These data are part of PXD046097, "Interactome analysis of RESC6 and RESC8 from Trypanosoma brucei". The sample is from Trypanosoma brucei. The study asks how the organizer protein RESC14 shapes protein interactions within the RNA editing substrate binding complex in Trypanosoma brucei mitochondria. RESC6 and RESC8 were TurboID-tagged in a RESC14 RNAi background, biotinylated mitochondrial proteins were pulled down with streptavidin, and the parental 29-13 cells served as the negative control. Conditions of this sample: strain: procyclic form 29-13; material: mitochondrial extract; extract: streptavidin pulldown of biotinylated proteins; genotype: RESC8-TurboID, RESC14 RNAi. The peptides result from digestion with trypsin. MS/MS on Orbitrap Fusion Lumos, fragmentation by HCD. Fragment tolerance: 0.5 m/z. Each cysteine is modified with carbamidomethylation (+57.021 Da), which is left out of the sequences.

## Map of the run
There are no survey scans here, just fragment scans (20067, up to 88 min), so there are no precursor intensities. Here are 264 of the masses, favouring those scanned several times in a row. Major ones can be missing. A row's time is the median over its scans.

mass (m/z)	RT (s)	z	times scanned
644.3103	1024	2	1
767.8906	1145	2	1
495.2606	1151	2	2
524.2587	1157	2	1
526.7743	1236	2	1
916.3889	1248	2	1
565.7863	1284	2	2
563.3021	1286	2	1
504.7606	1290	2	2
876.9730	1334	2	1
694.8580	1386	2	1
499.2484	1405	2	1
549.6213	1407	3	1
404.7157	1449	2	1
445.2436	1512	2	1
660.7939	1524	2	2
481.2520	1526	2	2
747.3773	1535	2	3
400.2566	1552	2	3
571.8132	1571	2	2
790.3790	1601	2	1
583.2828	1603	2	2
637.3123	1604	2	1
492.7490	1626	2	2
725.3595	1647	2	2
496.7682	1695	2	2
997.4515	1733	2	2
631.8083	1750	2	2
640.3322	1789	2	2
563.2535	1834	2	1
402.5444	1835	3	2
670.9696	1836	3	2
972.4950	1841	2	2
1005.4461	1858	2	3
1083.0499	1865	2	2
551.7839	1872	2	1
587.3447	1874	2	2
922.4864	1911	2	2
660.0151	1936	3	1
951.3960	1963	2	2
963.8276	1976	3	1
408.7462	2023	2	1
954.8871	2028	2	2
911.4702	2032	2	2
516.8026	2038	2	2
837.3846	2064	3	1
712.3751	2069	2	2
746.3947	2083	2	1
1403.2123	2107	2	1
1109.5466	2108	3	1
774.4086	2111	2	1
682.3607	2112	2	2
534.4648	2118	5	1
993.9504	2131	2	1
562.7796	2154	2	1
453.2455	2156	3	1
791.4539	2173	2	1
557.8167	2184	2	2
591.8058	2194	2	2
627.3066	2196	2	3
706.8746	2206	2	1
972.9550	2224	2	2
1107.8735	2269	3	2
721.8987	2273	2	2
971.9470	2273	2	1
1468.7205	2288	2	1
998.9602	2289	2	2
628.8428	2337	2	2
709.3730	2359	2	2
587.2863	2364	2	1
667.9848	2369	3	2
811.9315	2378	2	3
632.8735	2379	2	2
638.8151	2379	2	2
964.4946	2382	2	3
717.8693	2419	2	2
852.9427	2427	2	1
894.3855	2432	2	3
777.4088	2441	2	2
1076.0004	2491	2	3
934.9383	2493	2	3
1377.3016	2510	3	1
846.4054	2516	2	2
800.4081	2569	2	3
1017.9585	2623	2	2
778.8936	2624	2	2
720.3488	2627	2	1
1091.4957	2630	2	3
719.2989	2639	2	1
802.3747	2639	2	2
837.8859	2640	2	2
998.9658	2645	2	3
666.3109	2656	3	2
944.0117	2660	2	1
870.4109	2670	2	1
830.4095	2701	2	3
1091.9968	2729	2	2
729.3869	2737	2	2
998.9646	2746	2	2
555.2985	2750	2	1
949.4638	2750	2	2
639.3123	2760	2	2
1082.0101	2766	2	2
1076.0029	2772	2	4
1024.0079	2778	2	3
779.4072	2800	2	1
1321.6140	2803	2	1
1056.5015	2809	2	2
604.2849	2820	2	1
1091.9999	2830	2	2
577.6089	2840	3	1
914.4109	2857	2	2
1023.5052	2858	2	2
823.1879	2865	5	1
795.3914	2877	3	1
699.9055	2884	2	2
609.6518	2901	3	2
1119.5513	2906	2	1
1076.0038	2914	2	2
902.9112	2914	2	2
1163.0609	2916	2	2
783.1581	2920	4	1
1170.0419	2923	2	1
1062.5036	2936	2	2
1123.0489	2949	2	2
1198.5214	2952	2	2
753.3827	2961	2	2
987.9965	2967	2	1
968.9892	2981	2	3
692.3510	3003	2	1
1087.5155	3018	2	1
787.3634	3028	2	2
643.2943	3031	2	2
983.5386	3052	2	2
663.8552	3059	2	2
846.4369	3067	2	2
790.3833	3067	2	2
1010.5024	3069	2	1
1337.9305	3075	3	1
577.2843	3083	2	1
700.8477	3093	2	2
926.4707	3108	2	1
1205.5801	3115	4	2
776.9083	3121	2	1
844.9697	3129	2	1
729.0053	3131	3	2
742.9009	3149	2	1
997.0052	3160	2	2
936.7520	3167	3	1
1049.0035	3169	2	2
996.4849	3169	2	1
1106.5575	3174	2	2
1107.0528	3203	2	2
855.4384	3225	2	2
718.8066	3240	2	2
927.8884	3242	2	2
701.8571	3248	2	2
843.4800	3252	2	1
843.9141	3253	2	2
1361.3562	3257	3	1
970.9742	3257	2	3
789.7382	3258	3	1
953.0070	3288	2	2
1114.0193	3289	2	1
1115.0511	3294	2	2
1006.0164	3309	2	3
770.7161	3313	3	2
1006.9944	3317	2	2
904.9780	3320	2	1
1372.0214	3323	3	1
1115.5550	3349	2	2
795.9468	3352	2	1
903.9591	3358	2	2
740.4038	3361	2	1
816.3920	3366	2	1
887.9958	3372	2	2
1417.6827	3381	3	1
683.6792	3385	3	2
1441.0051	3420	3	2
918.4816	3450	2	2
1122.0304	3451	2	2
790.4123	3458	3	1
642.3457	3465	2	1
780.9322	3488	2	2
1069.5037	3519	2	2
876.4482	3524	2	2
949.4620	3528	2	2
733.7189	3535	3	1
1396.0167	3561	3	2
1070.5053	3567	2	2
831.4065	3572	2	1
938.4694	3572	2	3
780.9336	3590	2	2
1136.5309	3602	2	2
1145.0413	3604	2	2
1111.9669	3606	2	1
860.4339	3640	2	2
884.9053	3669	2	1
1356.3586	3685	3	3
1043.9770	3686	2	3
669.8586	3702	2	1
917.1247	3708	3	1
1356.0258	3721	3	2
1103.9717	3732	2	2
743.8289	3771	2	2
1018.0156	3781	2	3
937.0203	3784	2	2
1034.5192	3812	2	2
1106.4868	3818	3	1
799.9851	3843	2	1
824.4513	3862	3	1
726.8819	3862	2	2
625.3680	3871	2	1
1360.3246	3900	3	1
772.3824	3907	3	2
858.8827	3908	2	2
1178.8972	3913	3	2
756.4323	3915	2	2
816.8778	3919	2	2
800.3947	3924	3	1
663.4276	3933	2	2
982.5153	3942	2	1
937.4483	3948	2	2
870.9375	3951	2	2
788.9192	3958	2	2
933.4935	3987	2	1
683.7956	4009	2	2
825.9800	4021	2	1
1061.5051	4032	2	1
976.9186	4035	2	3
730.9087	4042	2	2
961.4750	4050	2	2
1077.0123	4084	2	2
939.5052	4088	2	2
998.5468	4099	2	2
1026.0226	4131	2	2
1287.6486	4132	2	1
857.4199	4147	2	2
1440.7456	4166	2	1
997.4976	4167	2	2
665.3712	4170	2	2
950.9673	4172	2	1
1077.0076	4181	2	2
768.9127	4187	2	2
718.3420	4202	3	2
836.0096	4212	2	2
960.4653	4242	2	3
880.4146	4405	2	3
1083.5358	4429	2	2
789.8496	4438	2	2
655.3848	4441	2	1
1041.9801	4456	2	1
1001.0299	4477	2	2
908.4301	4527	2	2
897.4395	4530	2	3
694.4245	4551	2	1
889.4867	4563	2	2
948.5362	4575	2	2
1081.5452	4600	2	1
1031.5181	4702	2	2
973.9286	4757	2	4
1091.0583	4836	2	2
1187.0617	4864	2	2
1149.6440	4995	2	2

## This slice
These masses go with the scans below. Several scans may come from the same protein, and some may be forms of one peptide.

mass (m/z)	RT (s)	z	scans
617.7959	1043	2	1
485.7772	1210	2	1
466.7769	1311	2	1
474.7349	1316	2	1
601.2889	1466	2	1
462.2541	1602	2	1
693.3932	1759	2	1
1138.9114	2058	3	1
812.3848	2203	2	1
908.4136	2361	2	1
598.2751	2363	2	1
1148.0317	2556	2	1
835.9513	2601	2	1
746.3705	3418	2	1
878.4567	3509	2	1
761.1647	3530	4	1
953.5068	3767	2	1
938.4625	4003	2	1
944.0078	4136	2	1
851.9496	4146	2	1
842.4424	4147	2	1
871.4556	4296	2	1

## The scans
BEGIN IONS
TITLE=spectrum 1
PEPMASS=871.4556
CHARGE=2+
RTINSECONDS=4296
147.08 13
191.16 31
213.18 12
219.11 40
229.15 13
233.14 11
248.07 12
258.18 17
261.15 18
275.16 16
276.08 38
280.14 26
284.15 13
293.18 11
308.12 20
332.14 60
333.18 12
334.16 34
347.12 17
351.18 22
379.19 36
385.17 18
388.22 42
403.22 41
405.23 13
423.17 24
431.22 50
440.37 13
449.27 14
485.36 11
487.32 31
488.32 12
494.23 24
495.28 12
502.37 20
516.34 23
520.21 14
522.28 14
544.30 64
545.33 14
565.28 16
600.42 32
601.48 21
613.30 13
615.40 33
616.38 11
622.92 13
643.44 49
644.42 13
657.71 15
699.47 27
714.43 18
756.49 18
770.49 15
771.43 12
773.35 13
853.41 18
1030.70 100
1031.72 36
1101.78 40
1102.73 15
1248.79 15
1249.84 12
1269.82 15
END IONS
Assignment: FADCFAPYAVLVLQK
Match probability: 0.99
Fragment matches: 1030.70 y9 | 388.22 y3 | 219.11 b2 | 1101.78 y10 | 1031.72 y9 isotope | 334.16 b3 | 600.42 y5 | 191.16 a2 | 487.32 y4 | 699.47 y6 | 494.23 b4 | 258.18 y2-17 | 275.16 y2 | 1248.79 y11 | 1102.73 y10 isotope | 770.49 y7 | 147.08 y1 | 613.30 a5 | 488.32 y4 isotope | 1249.84 y11 isotope

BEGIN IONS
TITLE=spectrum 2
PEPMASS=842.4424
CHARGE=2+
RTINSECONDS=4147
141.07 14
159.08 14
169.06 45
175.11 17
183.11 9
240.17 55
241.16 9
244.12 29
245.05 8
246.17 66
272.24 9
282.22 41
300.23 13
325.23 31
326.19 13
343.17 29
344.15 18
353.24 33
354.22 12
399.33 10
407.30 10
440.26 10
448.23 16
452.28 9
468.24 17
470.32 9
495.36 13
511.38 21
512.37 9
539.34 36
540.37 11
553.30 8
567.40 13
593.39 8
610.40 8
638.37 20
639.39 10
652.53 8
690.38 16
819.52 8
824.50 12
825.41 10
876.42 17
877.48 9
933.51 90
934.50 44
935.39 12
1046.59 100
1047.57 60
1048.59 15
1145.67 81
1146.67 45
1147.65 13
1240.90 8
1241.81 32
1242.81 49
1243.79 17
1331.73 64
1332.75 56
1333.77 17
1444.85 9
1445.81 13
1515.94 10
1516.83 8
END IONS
Assignment: APALWVLGGELESDAR
Match probability: 0.99
Fragment matches: 1046.59 y10 | 933.51 y9 | 1145.67 y11 | 246.17 y2 | 1331.73 y12 | 1047.57 y10 isotope | 1332.75 y12 isotope | 240.17 b3 | 169.06 b2 | 1146.67 y11 isotope | 934.50 y9 isotope | 539.34 b5 | 353.24 b4 | 325.23 a4 | 343.17 y3-18 | 511.38 a5 | 638.37 b6 | 175.11 y1 | 876.42 y8 | 448.23 y4 | 690.38 y6 | 141.07 a2 | 159.08 immonium W | 540.37 b5 isotope | 639.39 b6 isotope | 1515.94 y14 | 1444.85 y13 | 877.48 y8 isotope | 610.40 a6 | 819.52 y7 | 1516.83 y14 isotope

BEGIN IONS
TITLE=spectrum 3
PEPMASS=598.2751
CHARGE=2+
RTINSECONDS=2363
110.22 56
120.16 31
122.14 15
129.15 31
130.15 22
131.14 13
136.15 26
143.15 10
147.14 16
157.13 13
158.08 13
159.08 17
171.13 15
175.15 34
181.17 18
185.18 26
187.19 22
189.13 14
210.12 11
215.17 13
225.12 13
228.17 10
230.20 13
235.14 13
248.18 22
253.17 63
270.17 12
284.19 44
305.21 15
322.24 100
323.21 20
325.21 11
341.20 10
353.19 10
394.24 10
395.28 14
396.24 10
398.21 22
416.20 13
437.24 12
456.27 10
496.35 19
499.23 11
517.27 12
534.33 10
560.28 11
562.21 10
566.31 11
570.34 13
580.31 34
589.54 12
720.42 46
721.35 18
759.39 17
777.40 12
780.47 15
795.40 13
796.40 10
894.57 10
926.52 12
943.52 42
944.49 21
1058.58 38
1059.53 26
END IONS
Assignment: HDYTIEDFR
Match probability: 0.99
Fragment matches: 322.24 y2 | 253.17 b2 | 943.52 y7 | 1058.58 y8 | 175.15 y1 | 120.16 immonium F | 136.15 immonium Y | 1059.53 y8 isotope | 398.21 b3-18 | 944.49 y7 isotope | 759.39 b6 | 780.47 y6 | 305.21 y2-17 | 416.20 b3 | 157.13 y1-18 | 225.12 a2 | 235.14 b2-18 | 589.54 precursor-18^2+ | 517.27 b4 | 926.52 y7-17 | 437.24 y3 | 499.23 b4-18 | 566.31 y4

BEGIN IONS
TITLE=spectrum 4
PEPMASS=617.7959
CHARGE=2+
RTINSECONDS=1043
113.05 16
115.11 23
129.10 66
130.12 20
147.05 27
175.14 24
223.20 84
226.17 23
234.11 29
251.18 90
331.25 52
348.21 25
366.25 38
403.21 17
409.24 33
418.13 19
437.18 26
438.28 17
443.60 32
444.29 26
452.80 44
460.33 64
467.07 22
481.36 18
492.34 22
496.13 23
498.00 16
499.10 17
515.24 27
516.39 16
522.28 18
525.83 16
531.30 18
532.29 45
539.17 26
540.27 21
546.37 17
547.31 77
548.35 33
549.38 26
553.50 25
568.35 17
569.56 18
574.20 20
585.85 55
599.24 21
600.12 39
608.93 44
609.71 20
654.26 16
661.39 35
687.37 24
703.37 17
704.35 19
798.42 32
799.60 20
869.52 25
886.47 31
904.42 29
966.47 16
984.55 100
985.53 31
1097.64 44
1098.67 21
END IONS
Assignment: HLDAHEGGSPSK
Match probability: 0.99
Fragment matches: 984.55 y10 | 251.18 b2 | 223.20 a2 | 129.10 y1-18 | 331.25 y3 | 532.29 y6 | 608.93 precursor-18^2+ | 452.80 b9^2+ | 1097.64 y11 | 366.25 b3 | 661.39 y7 | 409.24 a4 or b8^2+ | 798.42 y8 | 985.53 y10 isotope | 886.47 b9-18 | 234.11 y2 | 904.42 b9 | 147.05 y1 | 437.18 b4 | 869.52 y9 | 348.21 b3-18 | 1098.67 y11 isotope | 799.60 y8 isotope | 574.20 b5 | 418.13 y4 | 703.37 b6 | 546.37 a5 | 966.47 y10-18

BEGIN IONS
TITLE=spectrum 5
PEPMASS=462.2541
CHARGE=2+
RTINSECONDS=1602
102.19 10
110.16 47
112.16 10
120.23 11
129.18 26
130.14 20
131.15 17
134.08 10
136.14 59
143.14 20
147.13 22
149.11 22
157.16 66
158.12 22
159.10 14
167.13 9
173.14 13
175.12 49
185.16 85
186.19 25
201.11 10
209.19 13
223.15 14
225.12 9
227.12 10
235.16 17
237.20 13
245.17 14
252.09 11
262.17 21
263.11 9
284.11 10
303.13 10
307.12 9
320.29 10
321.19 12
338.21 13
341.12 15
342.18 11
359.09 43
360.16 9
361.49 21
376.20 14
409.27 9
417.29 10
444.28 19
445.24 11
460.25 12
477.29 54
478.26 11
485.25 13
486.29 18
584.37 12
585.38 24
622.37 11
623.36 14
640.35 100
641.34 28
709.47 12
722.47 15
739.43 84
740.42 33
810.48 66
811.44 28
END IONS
Assignment: IAVYTNSR
Match probability: 0.99
Fragment matches: 640.35 y5 | 185.16 b2 | 739.43 y6 | 810.48 y7 | 157.16 a2 or y1-18 | 136.14 immonium Y | 477.29 y4 | 175.12 y1 | 740.42 y6 isotope | 811.44 y7 isotope | 641.34 y5 isotope | 262.17 y2 | 376.20 y3 | 623.36 y5-17 | 245.17 y2-17 | 460.25 y4-17 | 622.37 y5-18 | 478.26 y4 isotope | 284.11 b3 | 167.13 b2-18

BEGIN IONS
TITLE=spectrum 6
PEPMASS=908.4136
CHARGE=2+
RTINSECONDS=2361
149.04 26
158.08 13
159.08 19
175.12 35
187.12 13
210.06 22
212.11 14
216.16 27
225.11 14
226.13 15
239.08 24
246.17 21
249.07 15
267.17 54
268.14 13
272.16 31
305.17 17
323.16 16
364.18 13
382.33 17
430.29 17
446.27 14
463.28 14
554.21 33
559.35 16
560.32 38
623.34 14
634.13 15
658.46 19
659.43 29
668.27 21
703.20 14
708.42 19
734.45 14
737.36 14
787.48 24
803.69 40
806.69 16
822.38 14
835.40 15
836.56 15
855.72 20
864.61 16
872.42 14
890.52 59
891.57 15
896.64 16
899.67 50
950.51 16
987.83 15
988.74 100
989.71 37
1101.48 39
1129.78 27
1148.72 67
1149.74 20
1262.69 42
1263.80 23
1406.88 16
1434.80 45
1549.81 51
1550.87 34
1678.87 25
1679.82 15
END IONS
Assignment: HEDGDNPTYEVELAAR
Match probability: 0.99
Fragment matches: 1148.72 y10 | 267.17 b2 | 1549.81 y14 | 899.67 precursor-18^2+ | 1434.80 y13 | 1262.69 y11 | 175.12 y1 | 1550.87 y14 isotope | 554.21 b5 | 1678.87 y15 | 239.08 a2 | 787.48 y7 | 1263.80 y11 isotope | 668.27 b6 | 246.17 y2 | 1149.74 y10 isotope | 658.46 y6 | 430.29 y4 | 382.33 b3 | 950.51 y8 | 559.35 y5 | 249.07 b2-18 | 1679.82 y15 isotope | 737.36 a7 | 364.18 b3-18 | 158.08 y1-17

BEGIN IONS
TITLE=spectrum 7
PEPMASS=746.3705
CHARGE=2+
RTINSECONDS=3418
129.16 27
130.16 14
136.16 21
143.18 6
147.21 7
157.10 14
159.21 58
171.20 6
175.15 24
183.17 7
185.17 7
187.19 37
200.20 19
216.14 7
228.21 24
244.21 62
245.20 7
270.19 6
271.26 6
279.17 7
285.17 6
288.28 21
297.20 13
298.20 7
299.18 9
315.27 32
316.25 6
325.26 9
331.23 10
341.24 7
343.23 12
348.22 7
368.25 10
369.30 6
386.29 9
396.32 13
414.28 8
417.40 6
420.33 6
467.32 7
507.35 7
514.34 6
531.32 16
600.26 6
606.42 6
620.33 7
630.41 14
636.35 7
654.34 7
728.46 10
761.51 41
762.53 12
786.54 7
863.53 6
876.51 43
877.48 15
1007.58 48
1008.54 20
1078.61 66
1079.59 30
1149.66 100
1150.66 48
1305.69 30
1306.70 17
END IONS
Assignment: SVGVAAMDMVNEIR
Match probability: 0.99
Fragment matches: 1149.66 y10 | 1078.61 y9 | 244.21 b3 | 159.21 a2 | 1007.58 y8 | 1150.66 y10 isotope | 876.51 y7 | 761.51 y6 | 187.19 b2 | 315.27 a4 | 1079.59 y9 isotope | 1305.69 y12 | 175.15 y1 | 288.28 y2 | 1008.54 y8 isotope | 1306.70 y12 isotope | 531.32 y4 | 877.48 y7 isotope | 630.41 y5 | 157.10 y1-18 | 396.32 b5-18 | 343.23 b4 | 762.53 y6 isotope | 386.29 a5 | 325.26 b4-18 | 414.28 b5 | 467.32 b6-18 | 216.14 a3 | 417.40 y3 | 271.26 y2-17 | 514.34 y4-17 | 270.19 y2-18

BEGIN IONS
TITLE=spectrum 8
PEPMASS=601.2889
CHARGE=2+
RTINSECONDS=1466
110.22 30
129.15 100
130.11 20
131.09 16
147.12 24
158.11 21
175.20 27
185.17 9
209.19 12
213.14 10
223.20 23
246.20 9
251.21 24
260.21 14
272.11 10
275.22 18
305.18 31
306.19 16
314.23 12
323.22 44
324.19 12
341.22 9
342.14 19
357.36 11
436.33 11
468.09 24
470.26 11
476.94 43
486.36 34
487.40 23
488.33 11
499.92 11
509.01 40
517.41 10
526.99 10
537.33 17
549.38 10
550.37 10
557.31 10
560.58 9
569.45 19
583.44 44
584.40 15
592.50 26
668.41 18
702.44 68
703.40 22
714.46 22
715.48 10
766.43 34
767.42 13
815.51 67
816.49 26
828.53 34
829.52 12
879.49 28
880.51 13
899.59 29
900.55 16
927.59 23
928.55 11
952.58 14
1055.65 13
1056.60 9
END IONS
Assignment: NAHLTDEVM(+15.99)R
Match probability: 0.99
Fragment matches: 323.22 b3 | 509.01 y8^2+ | 766.43 y6 | 305.18 b3-18 | 110.22 immonium H | 879.49 y7 | 175.20 y1 | 592.50 precursor-18^2+ | 158.11 a2 or y1-17 | 537.33 b5 | 767.42 y6 isotope | 436.33 b4 | 550.37 y4

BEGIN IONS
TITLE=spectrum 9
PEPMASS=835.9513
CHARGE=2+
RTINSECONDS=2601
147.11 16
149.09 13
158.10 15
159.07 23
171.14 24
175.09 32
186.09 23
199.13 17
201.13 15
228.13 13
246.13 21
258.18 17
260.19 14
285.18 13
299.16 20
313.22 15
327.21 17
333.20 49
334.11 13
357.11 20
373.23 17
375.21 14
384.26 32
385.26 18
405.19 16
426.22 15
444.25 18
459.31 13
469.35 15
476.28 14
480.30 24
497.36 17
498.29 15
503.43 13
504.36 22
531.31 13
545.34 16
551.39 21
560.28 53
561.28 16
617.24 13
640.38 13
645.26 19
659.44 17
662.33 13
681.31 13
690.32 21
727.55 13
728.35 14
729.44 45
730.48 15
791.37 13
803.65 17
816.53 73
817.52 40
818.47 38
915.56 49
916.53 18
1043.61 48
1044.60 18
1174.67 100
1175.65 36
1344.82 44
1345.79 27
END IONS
Assignment: VVQGIMQVSPTSAPTR
Match probability: 0.99
Fragment matches: 1174.67 y11 | 816.53 y8 | 915.56 y9 | 1043.61 y10 | 729.44 y7 | 1344.82 y13 | 817.52 y8 isotope | 1175.65 y11 isotope | 384.26 b4 | 175.09 y1 | 1345.79 y13 isotope | 480.30 b5-17 | 171.14 a2 | 916.53 y9 isotope | 444.25 y4 | 1044.60 y10 isotope | 199.13 b2 | 373.23 y3 | 497.36 b5 | 258.18 y2-18 | 327.21 b3 | 469.35 a5 | 730.48 y7 isotope | 531.31 y5

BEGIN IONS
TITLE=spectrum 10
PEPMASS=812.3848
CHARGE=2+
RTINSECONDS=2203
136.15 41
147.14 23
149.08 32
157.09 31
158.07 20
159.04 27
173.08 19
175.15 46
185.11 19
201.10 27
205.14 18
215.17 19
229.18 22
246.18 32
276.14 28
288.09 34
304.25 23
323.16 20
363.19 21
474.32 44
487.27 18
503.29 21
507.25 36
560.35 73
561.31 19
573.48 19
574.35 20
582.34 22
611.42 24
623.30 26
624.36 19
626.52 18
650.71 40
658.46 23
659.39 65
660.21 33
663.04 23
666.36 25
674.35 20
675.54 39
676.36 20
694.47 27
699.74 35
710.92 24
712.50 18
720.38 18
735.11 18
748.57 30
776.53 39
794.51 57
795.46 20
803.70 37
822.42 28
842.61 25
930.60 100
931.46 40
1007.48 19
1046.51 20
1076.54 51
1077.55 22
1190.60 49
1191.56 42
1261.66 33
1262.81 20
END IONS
Assignment: APGHSEDPLNVGSMGR
Match probability: 0.99
Fragment matches: 930.60 y9 | 175.15 y1 | 931.46 y9 isotope | 803.70 precursor-18^2+ | 507.25 y5 | 699.74 y13^2+ | 1261.66 y12 | 157.09 y1-18 | 694.47 b7 | 666.36 a7 | 363.19 y3 or b4 | 1262.81 y12 isotope | 215.17 y2-17 | 720.38 y7

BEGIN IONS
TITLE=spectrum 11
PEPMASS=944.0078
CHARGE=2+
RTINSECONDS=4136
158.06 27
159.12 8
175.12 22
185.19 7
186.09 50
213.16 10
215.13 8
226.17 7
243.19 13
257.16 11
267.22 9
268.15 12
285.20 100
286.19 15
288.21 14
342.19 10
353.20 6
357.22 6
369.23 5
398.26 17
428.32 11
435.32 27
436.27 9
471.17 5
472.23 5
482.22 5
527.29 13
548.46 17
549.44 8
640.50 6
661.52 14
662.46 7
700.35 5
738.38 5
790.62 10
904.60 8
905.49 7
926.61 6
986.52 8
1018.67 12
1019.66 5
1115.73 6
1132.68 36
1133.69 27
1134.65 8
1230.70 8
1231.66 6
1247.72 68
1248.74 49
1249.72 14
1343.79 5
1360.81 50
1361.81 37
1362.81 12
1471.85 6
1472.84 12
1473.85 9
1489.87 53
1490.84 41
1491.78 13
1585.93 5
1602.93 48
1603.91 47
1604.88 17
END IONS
Assignment: NAVLEIDNNNELLFLR
Match probability: 0.99
Fragment matches: 285.20 b3 | 1247.72 y10 | 1489.87 y12 | 186.09 b2 | 1360.81 y11 | 1248.74 y10 isotope | 1602.93 y13 | 1603.91 y13 isotope | 1490.84 y12 isotope | 1361.81 y11 isotope | 1132.68 y9 | 435.32 y3 | 1133.69 y9 isotope | 158.06 a2 or y1-17 | 175.12 y1 | 548.46 y4 | 398.26 b4 | 661.52 y5 | 288.21 y2 | 527.29 b5 | 268.15 b3-17 | 1472.84 y12-17 | 1018.67 y8 | 257.16 a3 | 790.62 y6 | 436.27 y3 isotope | 1473.85 y12-17 isotope | 267.22 b3-18 | 904.60 y7 | 549.44 y4 isotope | 1230.70 y10-17 | 662.46 y5 isotope | 1231.66 y10-17 isotope | 1471.85 y12-18 | 1115.73 y9-17 | 640.50 b6 | 1019.66 y8 isotope | 1343.79 y11-17 | 738.38 b7-17 | 1585.93 y13-17

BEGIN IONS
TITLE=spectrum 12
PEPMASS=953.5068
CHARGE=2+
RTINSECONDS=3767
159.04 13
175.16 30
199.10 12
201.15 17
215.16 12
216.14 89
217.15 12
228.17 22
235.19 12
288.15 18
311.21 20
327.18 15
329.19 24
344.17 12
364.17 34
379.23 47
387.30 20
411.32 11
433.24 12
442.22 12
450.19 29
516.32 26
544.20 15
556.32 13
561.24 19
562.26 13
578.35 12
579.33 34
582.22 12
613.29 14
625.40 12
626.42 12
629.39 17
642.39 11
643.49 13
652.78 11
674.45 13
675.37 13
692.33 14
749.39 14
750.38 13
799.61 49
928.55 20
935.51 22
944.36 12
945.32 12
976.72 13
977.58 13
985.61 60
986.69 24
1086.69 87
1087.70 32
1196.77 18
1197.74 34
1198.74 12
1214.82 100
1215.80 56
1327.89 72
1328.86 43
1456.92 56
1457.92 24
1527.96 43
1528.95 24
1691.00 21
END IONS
Assignment: SQYAEIQTGEGLIEVLR
Match probability: 0.99
Fragment matches: 1214.82 y11 | 216.14 b2 | 1086.69 y10 | 1327.89 y12 | 985.61 y9 | 1215.80 y11 isotope | 1456.92 y13 | 799.61 y7 | 379.23 b3 | 1527.96 y14 | 1328.86 y12 isotope | 579.33 b5 | 1197.74 y11-17 | 1087.70 y10 isotope | 175.16 y1 | 450.19 b4 | 516.32 y4 | 1457.92 y13 isotope | 1528.95 y14 isotope | 986.69 y9 isotope | 1691.00 y15 | 387.30 y3 | 928.55 y8 | 561.24 b5-18 | 288.15 y2 | 1196.77 y11-18 | 629.39 y5 | 692.33 b6 | 674.45 b6-18 | 199.10 b2-17 | 433.24 b4-17 | 1198.74 y11-17 isotope

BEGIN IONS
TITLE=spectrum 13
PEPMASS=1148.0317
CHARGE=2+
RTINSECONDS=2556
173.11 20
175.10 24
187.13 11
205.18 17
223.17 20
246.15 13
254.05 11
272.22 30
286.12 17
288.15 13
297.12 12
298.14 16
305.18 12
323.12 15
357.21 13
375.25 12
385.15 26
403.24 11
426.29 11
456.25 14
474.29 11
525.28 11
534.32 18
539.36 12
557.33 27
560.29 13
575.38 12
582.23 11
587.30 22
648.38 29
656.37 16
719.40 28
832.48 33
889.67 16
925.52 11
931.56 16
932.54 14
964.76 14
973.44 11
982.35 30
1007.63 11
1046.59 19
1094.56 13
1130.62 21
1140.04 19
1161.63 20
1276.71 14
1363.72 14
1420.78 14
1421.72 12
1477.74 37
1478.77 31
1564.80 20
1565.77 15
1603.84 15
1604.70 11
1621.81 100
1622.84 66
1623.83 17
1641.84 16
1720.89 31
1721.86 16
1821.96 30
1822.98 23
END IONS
Assignment: TAVMATVGSGGSDDDVLANGSQSR
Match probability: 0.99
Fragment matches: 1621.81 y17 | 1622.84 y17 isotope | 1477.74 y15 | 832.48 y8 | 1478.77 y15 isotope | 1720.89 y18 | 272.22 b3 | 1821.96 y19 | 648.38 y6 | 719.40 y7 | 557.33 b6-18 | 175.10 y1 | 1822.98 y19 isotope | 173.11 b2 | 1564.80 y16 | 1161.63 y11 | 1046.59 y10 | 534.32 y5 | 1721.86 y18 isotope | 931.56 y9 | 656.37 b7-18 | 1565.77 y16 isotope | 1603.84 y17-18 | 1363.72 y13 | 1276.71 y12 | 1420.78 y14 | 456.25 b5-18 | 932.54 b11 | 1421.72 y14 isotope | 375.25 a4 | 575.38 b6 | 403.24 b4 | 474.29 b5

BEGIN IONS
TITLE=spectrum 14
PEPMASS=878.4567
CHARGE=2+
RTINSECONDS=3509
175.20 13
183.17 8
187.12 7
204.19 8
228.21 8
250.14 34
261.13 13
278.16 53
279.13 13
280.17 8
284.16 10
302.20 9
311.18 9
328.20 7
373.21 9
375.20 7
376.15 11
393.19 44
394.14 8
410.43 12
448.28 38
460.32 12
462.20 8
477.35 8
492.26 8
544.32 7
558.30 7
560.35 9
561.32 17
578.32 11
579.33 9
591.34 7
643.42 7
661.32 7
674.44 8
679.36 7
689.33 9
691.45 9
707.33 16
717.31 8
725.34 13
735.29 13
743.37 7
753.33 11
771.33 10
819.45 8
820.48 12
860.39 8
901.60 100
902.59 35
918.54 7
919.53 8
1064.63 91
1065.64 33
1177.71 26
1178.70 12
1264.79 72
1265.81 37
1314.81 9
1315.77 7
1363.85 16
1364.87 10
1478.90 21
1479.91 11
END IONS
Assignment: NYDVSIYPILTNTSR
Match probability: 0.99
Fragment matches: 901.60 y8 | 1064.63 y9 | 1264.79 y11 | 278.16 b2 | 393.19 b3 | 1265.81 y11 isotope | 902.59 y8 isotope | 250.14 a2 | 1177.71 y10 | 1478.90 y13 | 561.32 b5-18 or y5-17 | 1363.85 y12 | 261.13 b2-17 | 175.20 y1 | 460.32 y4-17 | 1178.70 b10 | 1479.91 y13 isotope | 578.32 y5 | 376.15 b3-17 | 1364.87 y12 isotope | 579.33 b5 | 560.35 y5-18 | 691.45 y6 | 492.26 b4 | 674.44 b6-18 or y6-17 | 394.14 b3 isotope | 477.35 y4 | 375.20 b3-18

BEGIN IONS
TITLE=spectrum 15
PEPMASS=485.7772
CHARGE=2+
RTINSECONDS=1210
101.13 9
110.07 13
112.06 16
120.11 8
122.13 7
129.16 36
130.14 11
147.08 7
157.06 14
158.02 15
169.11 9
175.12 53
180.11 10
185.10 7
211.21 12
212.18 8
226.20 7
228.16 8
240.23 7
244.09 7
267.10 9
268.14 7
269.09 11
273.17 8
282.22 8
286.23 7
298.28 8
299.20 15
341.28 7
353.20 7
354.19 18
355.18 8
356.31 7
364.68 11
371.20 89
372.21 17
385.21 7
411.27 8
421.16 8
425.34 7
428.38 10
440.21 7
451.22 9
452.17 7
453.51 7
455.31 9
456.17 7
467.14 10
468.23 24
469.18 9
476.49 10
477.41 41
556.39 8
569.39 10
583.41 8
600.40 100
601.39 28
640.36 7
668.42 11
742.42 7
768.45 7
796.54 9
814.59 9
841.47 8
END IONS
Assignment: RVDPTVQR
Match probability: 0.99
Fragment matches: 600.40 y5 | 371.20 b3 | 175.12 y1 | 129.16 a1 | 601.39 y5 isotope | 468.23 b4 | 354.19 b3-17 | 372.21 b3 isotope | 157.06 y1-18 | 668.42 b6 | 569.39 b5 | 796.54 b7 | 814.59 y7 | 451.22 b4-17 | 469.18 b4 isotope | 228.16 a2 | 583.41 y5-17 | 286.23 y2-17 | 640.36 a6 | 768.45 a7 | 353.20 b3-18 | 385.21 y3-17

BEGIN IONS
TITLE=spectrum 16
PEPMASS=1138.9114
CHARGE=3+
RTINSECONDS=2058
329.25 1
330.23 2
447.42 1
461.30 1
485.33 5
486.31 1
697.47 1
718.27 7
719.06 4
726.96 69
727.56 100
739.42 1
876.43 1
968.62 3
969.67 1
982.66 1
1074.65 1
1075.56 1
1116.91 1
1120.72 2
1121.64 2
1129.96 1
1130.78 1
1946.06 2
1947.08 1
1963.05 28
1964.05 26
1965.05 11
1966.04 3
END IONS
Assignment: no confident match

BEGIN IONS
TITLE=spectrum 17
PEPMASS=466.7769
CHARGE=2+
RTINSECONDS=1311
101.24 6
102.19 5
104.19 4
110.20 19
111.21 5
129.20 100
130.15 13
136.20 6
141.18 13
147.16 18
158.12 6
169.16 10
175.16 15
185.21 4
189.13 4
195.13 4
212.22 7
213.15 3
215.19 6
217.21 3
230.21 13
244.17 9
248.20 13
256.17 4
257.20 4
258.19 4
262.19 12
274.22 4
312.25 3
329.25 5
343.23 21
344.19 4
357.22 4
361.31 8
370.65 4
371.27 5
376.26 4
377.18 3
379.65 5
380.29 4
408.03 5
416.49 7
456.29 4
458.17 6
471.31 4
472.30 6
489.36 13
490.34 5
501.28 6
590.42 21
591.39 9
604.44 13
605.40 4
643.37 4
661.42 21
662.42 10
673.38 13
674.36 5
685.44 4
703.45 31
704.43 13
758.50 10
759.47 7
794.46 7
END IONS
Assignment: TKVDQLTK
Match probability: 0.99
Fragment matches: 129.20 y1-18 | 703.45 y6 | 147.16 y1 | 489.36 y4 | 704.43 y6 isotope | 604.44 y5 | 230.21 b2 | 248.20 y2 | 758.50 a7 | 361.31 y3 | 212.22 b2-18 | 472.30 y4-17 | 329.25 b3 | 490.34 y4 isotope | 471.31 y4-18 | 605.40 y5 isotope | 312.25 b3-17

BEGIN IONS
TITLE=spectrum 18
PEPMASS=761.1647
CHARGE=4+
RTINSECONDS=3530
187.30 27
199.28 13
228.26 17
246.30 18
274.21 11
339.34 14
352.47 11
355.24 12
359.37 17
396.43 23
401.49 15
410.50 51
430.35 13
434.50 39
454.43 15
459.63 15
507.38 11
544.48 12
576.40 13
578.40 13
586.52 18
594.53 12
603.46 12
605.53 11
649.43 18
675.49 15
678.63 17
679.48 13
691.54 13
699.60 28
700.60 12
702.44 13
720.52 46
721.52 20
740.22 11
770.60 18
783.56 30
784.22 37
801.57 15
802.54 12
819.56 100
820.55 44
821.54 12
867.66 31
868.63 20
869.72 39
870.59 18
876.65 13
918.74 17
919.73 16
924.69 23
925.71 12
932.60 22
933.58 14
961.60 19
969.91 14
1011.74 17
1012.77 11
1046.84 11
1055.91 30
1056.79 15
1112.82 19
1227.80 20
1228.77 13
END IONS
Assignment: GSPQHAAAVIGDTVGDPLKDTSGPALNILVK
Match probability: 0.99
Fragment matches: 819.56 b9 | 410.50 b9^2+ | 720.52 b8 | 820.55 b9 isotope | 869.72 y17^2+ | 434.50 y8^2+ | 867.66 y8 | 783.56 y15^2+ | 1055.91 y21^2+ | 699.60 y6 | 924.69 y9 | 932.60 b10 | 721.52 b8 isotope | 1227.80 y12 | 868.63 y8 isotope | 1112.82 y11 | 770.60 y7 | 246.30 y2 | 649.43 b7 | 586.52 y5 | 1011.74 y10 | 359.37 y3 | 228.26 y2-18 | 678.63 y13^2+ | 801.57 b9-18 | 454.43 y4-18 | 933.58 b10 isotope | 969.91 y19^2+ | 578.40 b6 | 702.44 b8-18 | 700.60 y6 isotope | 925.71 y9 isotope | 603.46 b13^2+ | 1046.84 y21-18^2+ | 507.38 b5 | 1012.77 y10 isotope

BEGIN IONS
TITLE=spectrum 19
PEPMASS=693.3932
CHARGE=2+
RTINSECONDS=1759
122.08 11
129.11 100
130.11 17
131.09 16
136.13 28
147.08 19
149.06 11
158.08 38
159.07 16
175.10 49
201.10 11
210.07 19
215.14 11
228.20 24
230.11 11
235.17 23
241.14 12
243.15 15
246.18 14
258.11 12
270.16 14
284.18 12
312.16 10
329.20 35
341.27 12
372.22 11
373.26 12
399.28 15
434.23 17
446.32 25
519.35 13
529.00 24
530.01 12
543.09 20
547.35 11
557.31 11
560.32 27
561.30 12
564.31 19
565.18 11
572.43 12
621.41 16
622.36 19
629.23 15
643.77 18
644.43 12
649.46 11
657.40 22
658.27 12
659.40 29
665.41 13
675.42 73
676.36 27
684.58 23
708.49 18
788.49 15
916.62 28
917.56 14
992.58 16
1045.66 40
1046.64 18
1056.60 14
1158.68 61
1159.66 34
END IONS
Assignment: VKLEQESAQVVR
Match probability: 0.99
Fragment matches: 1158.68 y10 | 175.10 y1 | 1045.66 y9 | 1159.66 y10 isotope | 659.40 y6 | 916.62 y8 | 228.20 b2 | 684.58 precursor-18^2+ | 1046.64 y9 isotope | 788.49 y7 | 917.56 y8 isotope | 373.26 y3 | 572.43 y5 | 341.27 b3

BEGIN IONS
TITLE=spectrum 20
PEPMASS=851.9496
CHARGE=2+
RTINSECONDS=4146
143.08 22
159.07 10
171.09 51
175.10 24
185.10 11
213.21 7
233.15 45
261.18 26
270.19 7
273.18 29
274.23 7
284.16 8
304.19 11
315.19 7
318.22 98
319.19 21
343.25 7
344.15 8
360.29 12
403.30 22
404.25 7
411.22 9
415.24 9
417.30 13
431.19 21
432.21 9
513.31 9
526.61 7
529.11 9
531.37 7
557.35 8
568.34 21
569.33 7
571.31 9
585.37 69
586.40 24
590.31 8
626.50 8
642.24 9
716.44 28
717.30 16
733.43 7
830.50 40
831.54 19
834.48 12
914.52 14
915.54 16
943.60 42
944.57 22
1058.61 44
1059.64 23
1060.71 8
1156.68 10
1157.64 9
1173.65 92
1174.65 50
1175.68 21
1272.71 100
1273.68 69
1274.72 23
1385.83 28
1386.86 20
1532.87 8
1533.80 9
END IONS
Assignment: AVFIVDDLNMPALER
Match probability: 0.99
Fragment matches: 1272.71 y11 | 318.22 b3 | 1173.65 y10 | 585.37 y5 | 1273.68 y11 isotope | 171.09 b2 | 1174.65 y10 isotope | 1058.61 y9 | 943.60 y8 | 830.50 y7 | 716.44 y6 | 1385.83 y12 | 586.40 y5 isotope | 175.10 y1 | 1059.64 y9 isotope | 143.08 a2 | 403.30 a4 | 944.57 y8 isotope | 431.19 b4 | 568.34 y5-17 | 1386.86 y12 isotope | 831.54 y7 isotope | 717.30 y6 isotope | 417.30 y3 | 304.19 y2 | 1156.68 y10-17 | 1157.64 y10-17 isotope | 432.21 b4 isotope | 1532.87 y13 | 569.33 y5-17 isotope

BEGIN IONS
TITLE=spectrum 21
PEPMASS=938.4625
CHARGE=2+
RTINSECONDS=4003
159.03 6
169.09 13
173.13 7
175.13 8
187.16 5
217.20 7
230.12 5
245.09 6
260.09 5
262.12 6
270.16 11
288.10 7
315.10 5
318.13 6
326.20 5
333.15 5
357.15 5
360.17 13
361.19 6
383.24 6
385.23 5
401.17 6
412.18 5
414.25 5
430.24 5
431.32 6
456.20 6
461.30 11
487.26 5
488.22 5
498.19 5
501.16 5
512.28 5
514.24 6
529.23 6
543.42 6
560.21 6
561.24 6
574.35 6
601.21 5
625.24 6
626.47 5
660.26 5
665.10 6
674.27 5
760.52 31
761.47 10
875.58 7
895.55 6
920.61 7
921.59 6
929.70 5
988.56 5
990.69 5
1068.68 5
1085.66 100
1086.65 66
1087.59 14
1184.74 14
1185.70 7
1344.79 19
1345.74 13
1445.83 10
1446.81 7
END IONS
Assignment: LMDATCVPLDWIGQTR
Match probability: 0.99
Fragment matches: 1085.66 y9 | 1086.65 y9 isotope | 760.52 y6 | 1344.79 y11 | 1184.74 y10 | 1345.74 y11 isotope | 360.17 b3 | 461.30 y4 | 1445.83 y12 | 761.47 y6 isotope | 175.13 y1 | 217.20 a2 | 875.58 y7 | 1185.70 y10 isotope | 1446.81 y12 isotope | 574.35 y5 | 245.09 b2 | 543.42 y9^2+ | 514.24 b5-18 | 431.32 b4 | 988.56 y8 | 1068.68 y9-17 | 929.70 precursor-18^2+ | 674.27 b6-18

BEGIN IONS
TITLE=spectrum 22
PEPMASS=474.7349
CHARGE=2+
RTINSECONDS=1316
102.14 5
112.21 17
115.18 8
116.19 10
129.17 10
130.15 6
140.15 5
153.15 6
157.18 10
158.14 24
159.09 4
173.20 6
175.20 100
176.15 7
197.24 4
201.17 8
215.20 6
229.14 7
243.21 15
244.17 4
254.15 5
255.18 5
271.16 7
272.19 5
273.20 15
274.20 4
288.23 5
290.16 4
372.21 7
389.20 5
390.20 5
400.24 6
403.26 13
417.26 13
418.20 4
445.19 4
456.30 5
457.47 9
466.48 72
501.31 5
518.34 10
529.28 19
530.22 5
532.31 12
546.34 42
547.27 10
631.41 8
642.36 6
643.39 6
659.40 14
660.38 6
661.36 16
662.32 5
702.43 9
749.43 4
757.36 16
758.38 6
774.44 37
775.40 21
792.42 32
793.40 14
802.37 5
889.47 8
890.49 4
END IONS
Assignment: RMEEIDR
Match probability: 0.90
Fragment matches: 175.20 y1 | 546.34 b4 | 774.44 b6 | 792.42 y6 | 158.14 y1-17 | 529.28 b4-17 | 757.36 b6-17 | 661.36 y5 | 273.20 y2-17 | 659.40 b5 | 793.40 y6 isotope | 417.26 b3 | 403.26 y3 | 532.31 y4 | 129.17 a1 | 518.34 a4 | 547.27 b4 isotope | 157.18 y1-18 | 631.41 a5 | 271.16 b2-17 | 400.24 b3-17 | 758.38 b6-17 isotope | 642.36 b5-17 | 660.38 b5 isotope | 662.32 y5 isotope | 389.20 a3 | 530.22 b4-17 isotope | 288.23 b2 | 290.16 y2 | 418.20 b3 isotope

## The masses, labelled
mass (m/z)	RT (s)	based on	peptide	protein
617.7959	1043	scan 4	HLDAHEGGSPSK	Phytochelatin synthase (Q38AN4)
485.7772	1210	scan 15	RVDPTVQR	Phytochelatin synthase (Q38AN4)
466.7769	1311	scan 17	TKVDQLTK	Tb06.4F7.620
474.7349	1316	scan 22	RMEEIDR	PFRC
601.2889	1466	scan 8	NAHLTDEVM(+15.99)R	Tb08.6H23.250
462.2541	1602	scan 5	IAVYTNSR	Tb08.6H23.250
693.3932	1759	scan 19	VKLEQESAQVVR	Tb07.29K4.310
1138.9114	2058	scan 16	unlabelled	-
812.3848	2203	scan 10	APGHSEDPLNVGSMGR	Uncharacterized protein (Q38CY1)
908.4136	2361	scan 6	HEDGDNPTYEVELAAR	Tb05.6E7.720
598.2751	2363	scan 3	HDYTIEDFR	Tb07.29K4.310
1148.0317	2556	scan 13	TAVMATVGSGGSDDDVLANGSQSR	Tb08.6H23.250
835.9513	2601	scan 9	VVQGIMQVSPTSAPTR	Tb07.29K4.310
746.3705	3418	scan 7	SVGVAAMDMVNEIR	Tb08.6H23.250
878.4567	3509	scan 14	NYDVSIYPILTNTSR	Phytochelatin synthase (Q38AN4)
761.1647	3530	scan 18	GSPQHAAAVIGDTVGDPLKDTSGPALNILVK	Tb08.6H23.250
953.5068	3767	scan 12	SQYAEIQTGEGLIEVLR	Tb07.29K4.310
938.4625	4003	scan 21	LMDATCVPLDWIGQTR	Uncharacterized protein (Q38CY1)
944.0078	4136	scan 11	NAVLEIDNNNELLFLR	Dynein light chain roadblock (Q388T6)
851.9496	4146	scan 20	AVFIVDDLNMPALER	Tb07.29K4.310
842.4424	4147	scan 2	APALWVLGGELESDAR	Tb07.29K4.310
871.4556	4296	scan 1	FADCFAPYAVLVLQK	Tb06.4F7.620

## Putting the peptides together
- Scans 1 and 17: 2 peptides of Reticulon-like protein (Tb06.4F7.620, Q585Y2). These scans cover residues 85-99 and 176-183 of its 186 residues.
- Scans 2, 3, 9, 12, 19 and 20: 6 peptides of Dynein heavy chain, putative (Tb07.29K4.310, Q57VT8). These scans cover residues 306-314, 507-522, 2150-2164, 2297-2312, 2374-2390 and 2719-2730 of its 4112 residues.
- Scans 4, 14 and 15: 3 peptides of Phytochelatin synthase (Tb10.6k15.3400, Q38AN4). These scans cover residues 506-520, 658-665 and 1110-1121 of its 1155 residues.
- Scans 5, 7, 8, 13 and 18: 5 peptides of H(+)-exporting diphosphatase (Tb08.6H23.250, Q57U47). These scans cover residues 113-122, 212-243, 660-673 and 773-803 of its 826 residues.
- Scans 10 and 21: 2 peptides of Uncharacterized protein (Tb09.244.2670, Q38CY1). These scans cover residues 20-35 and 462-477 of its 535 residues.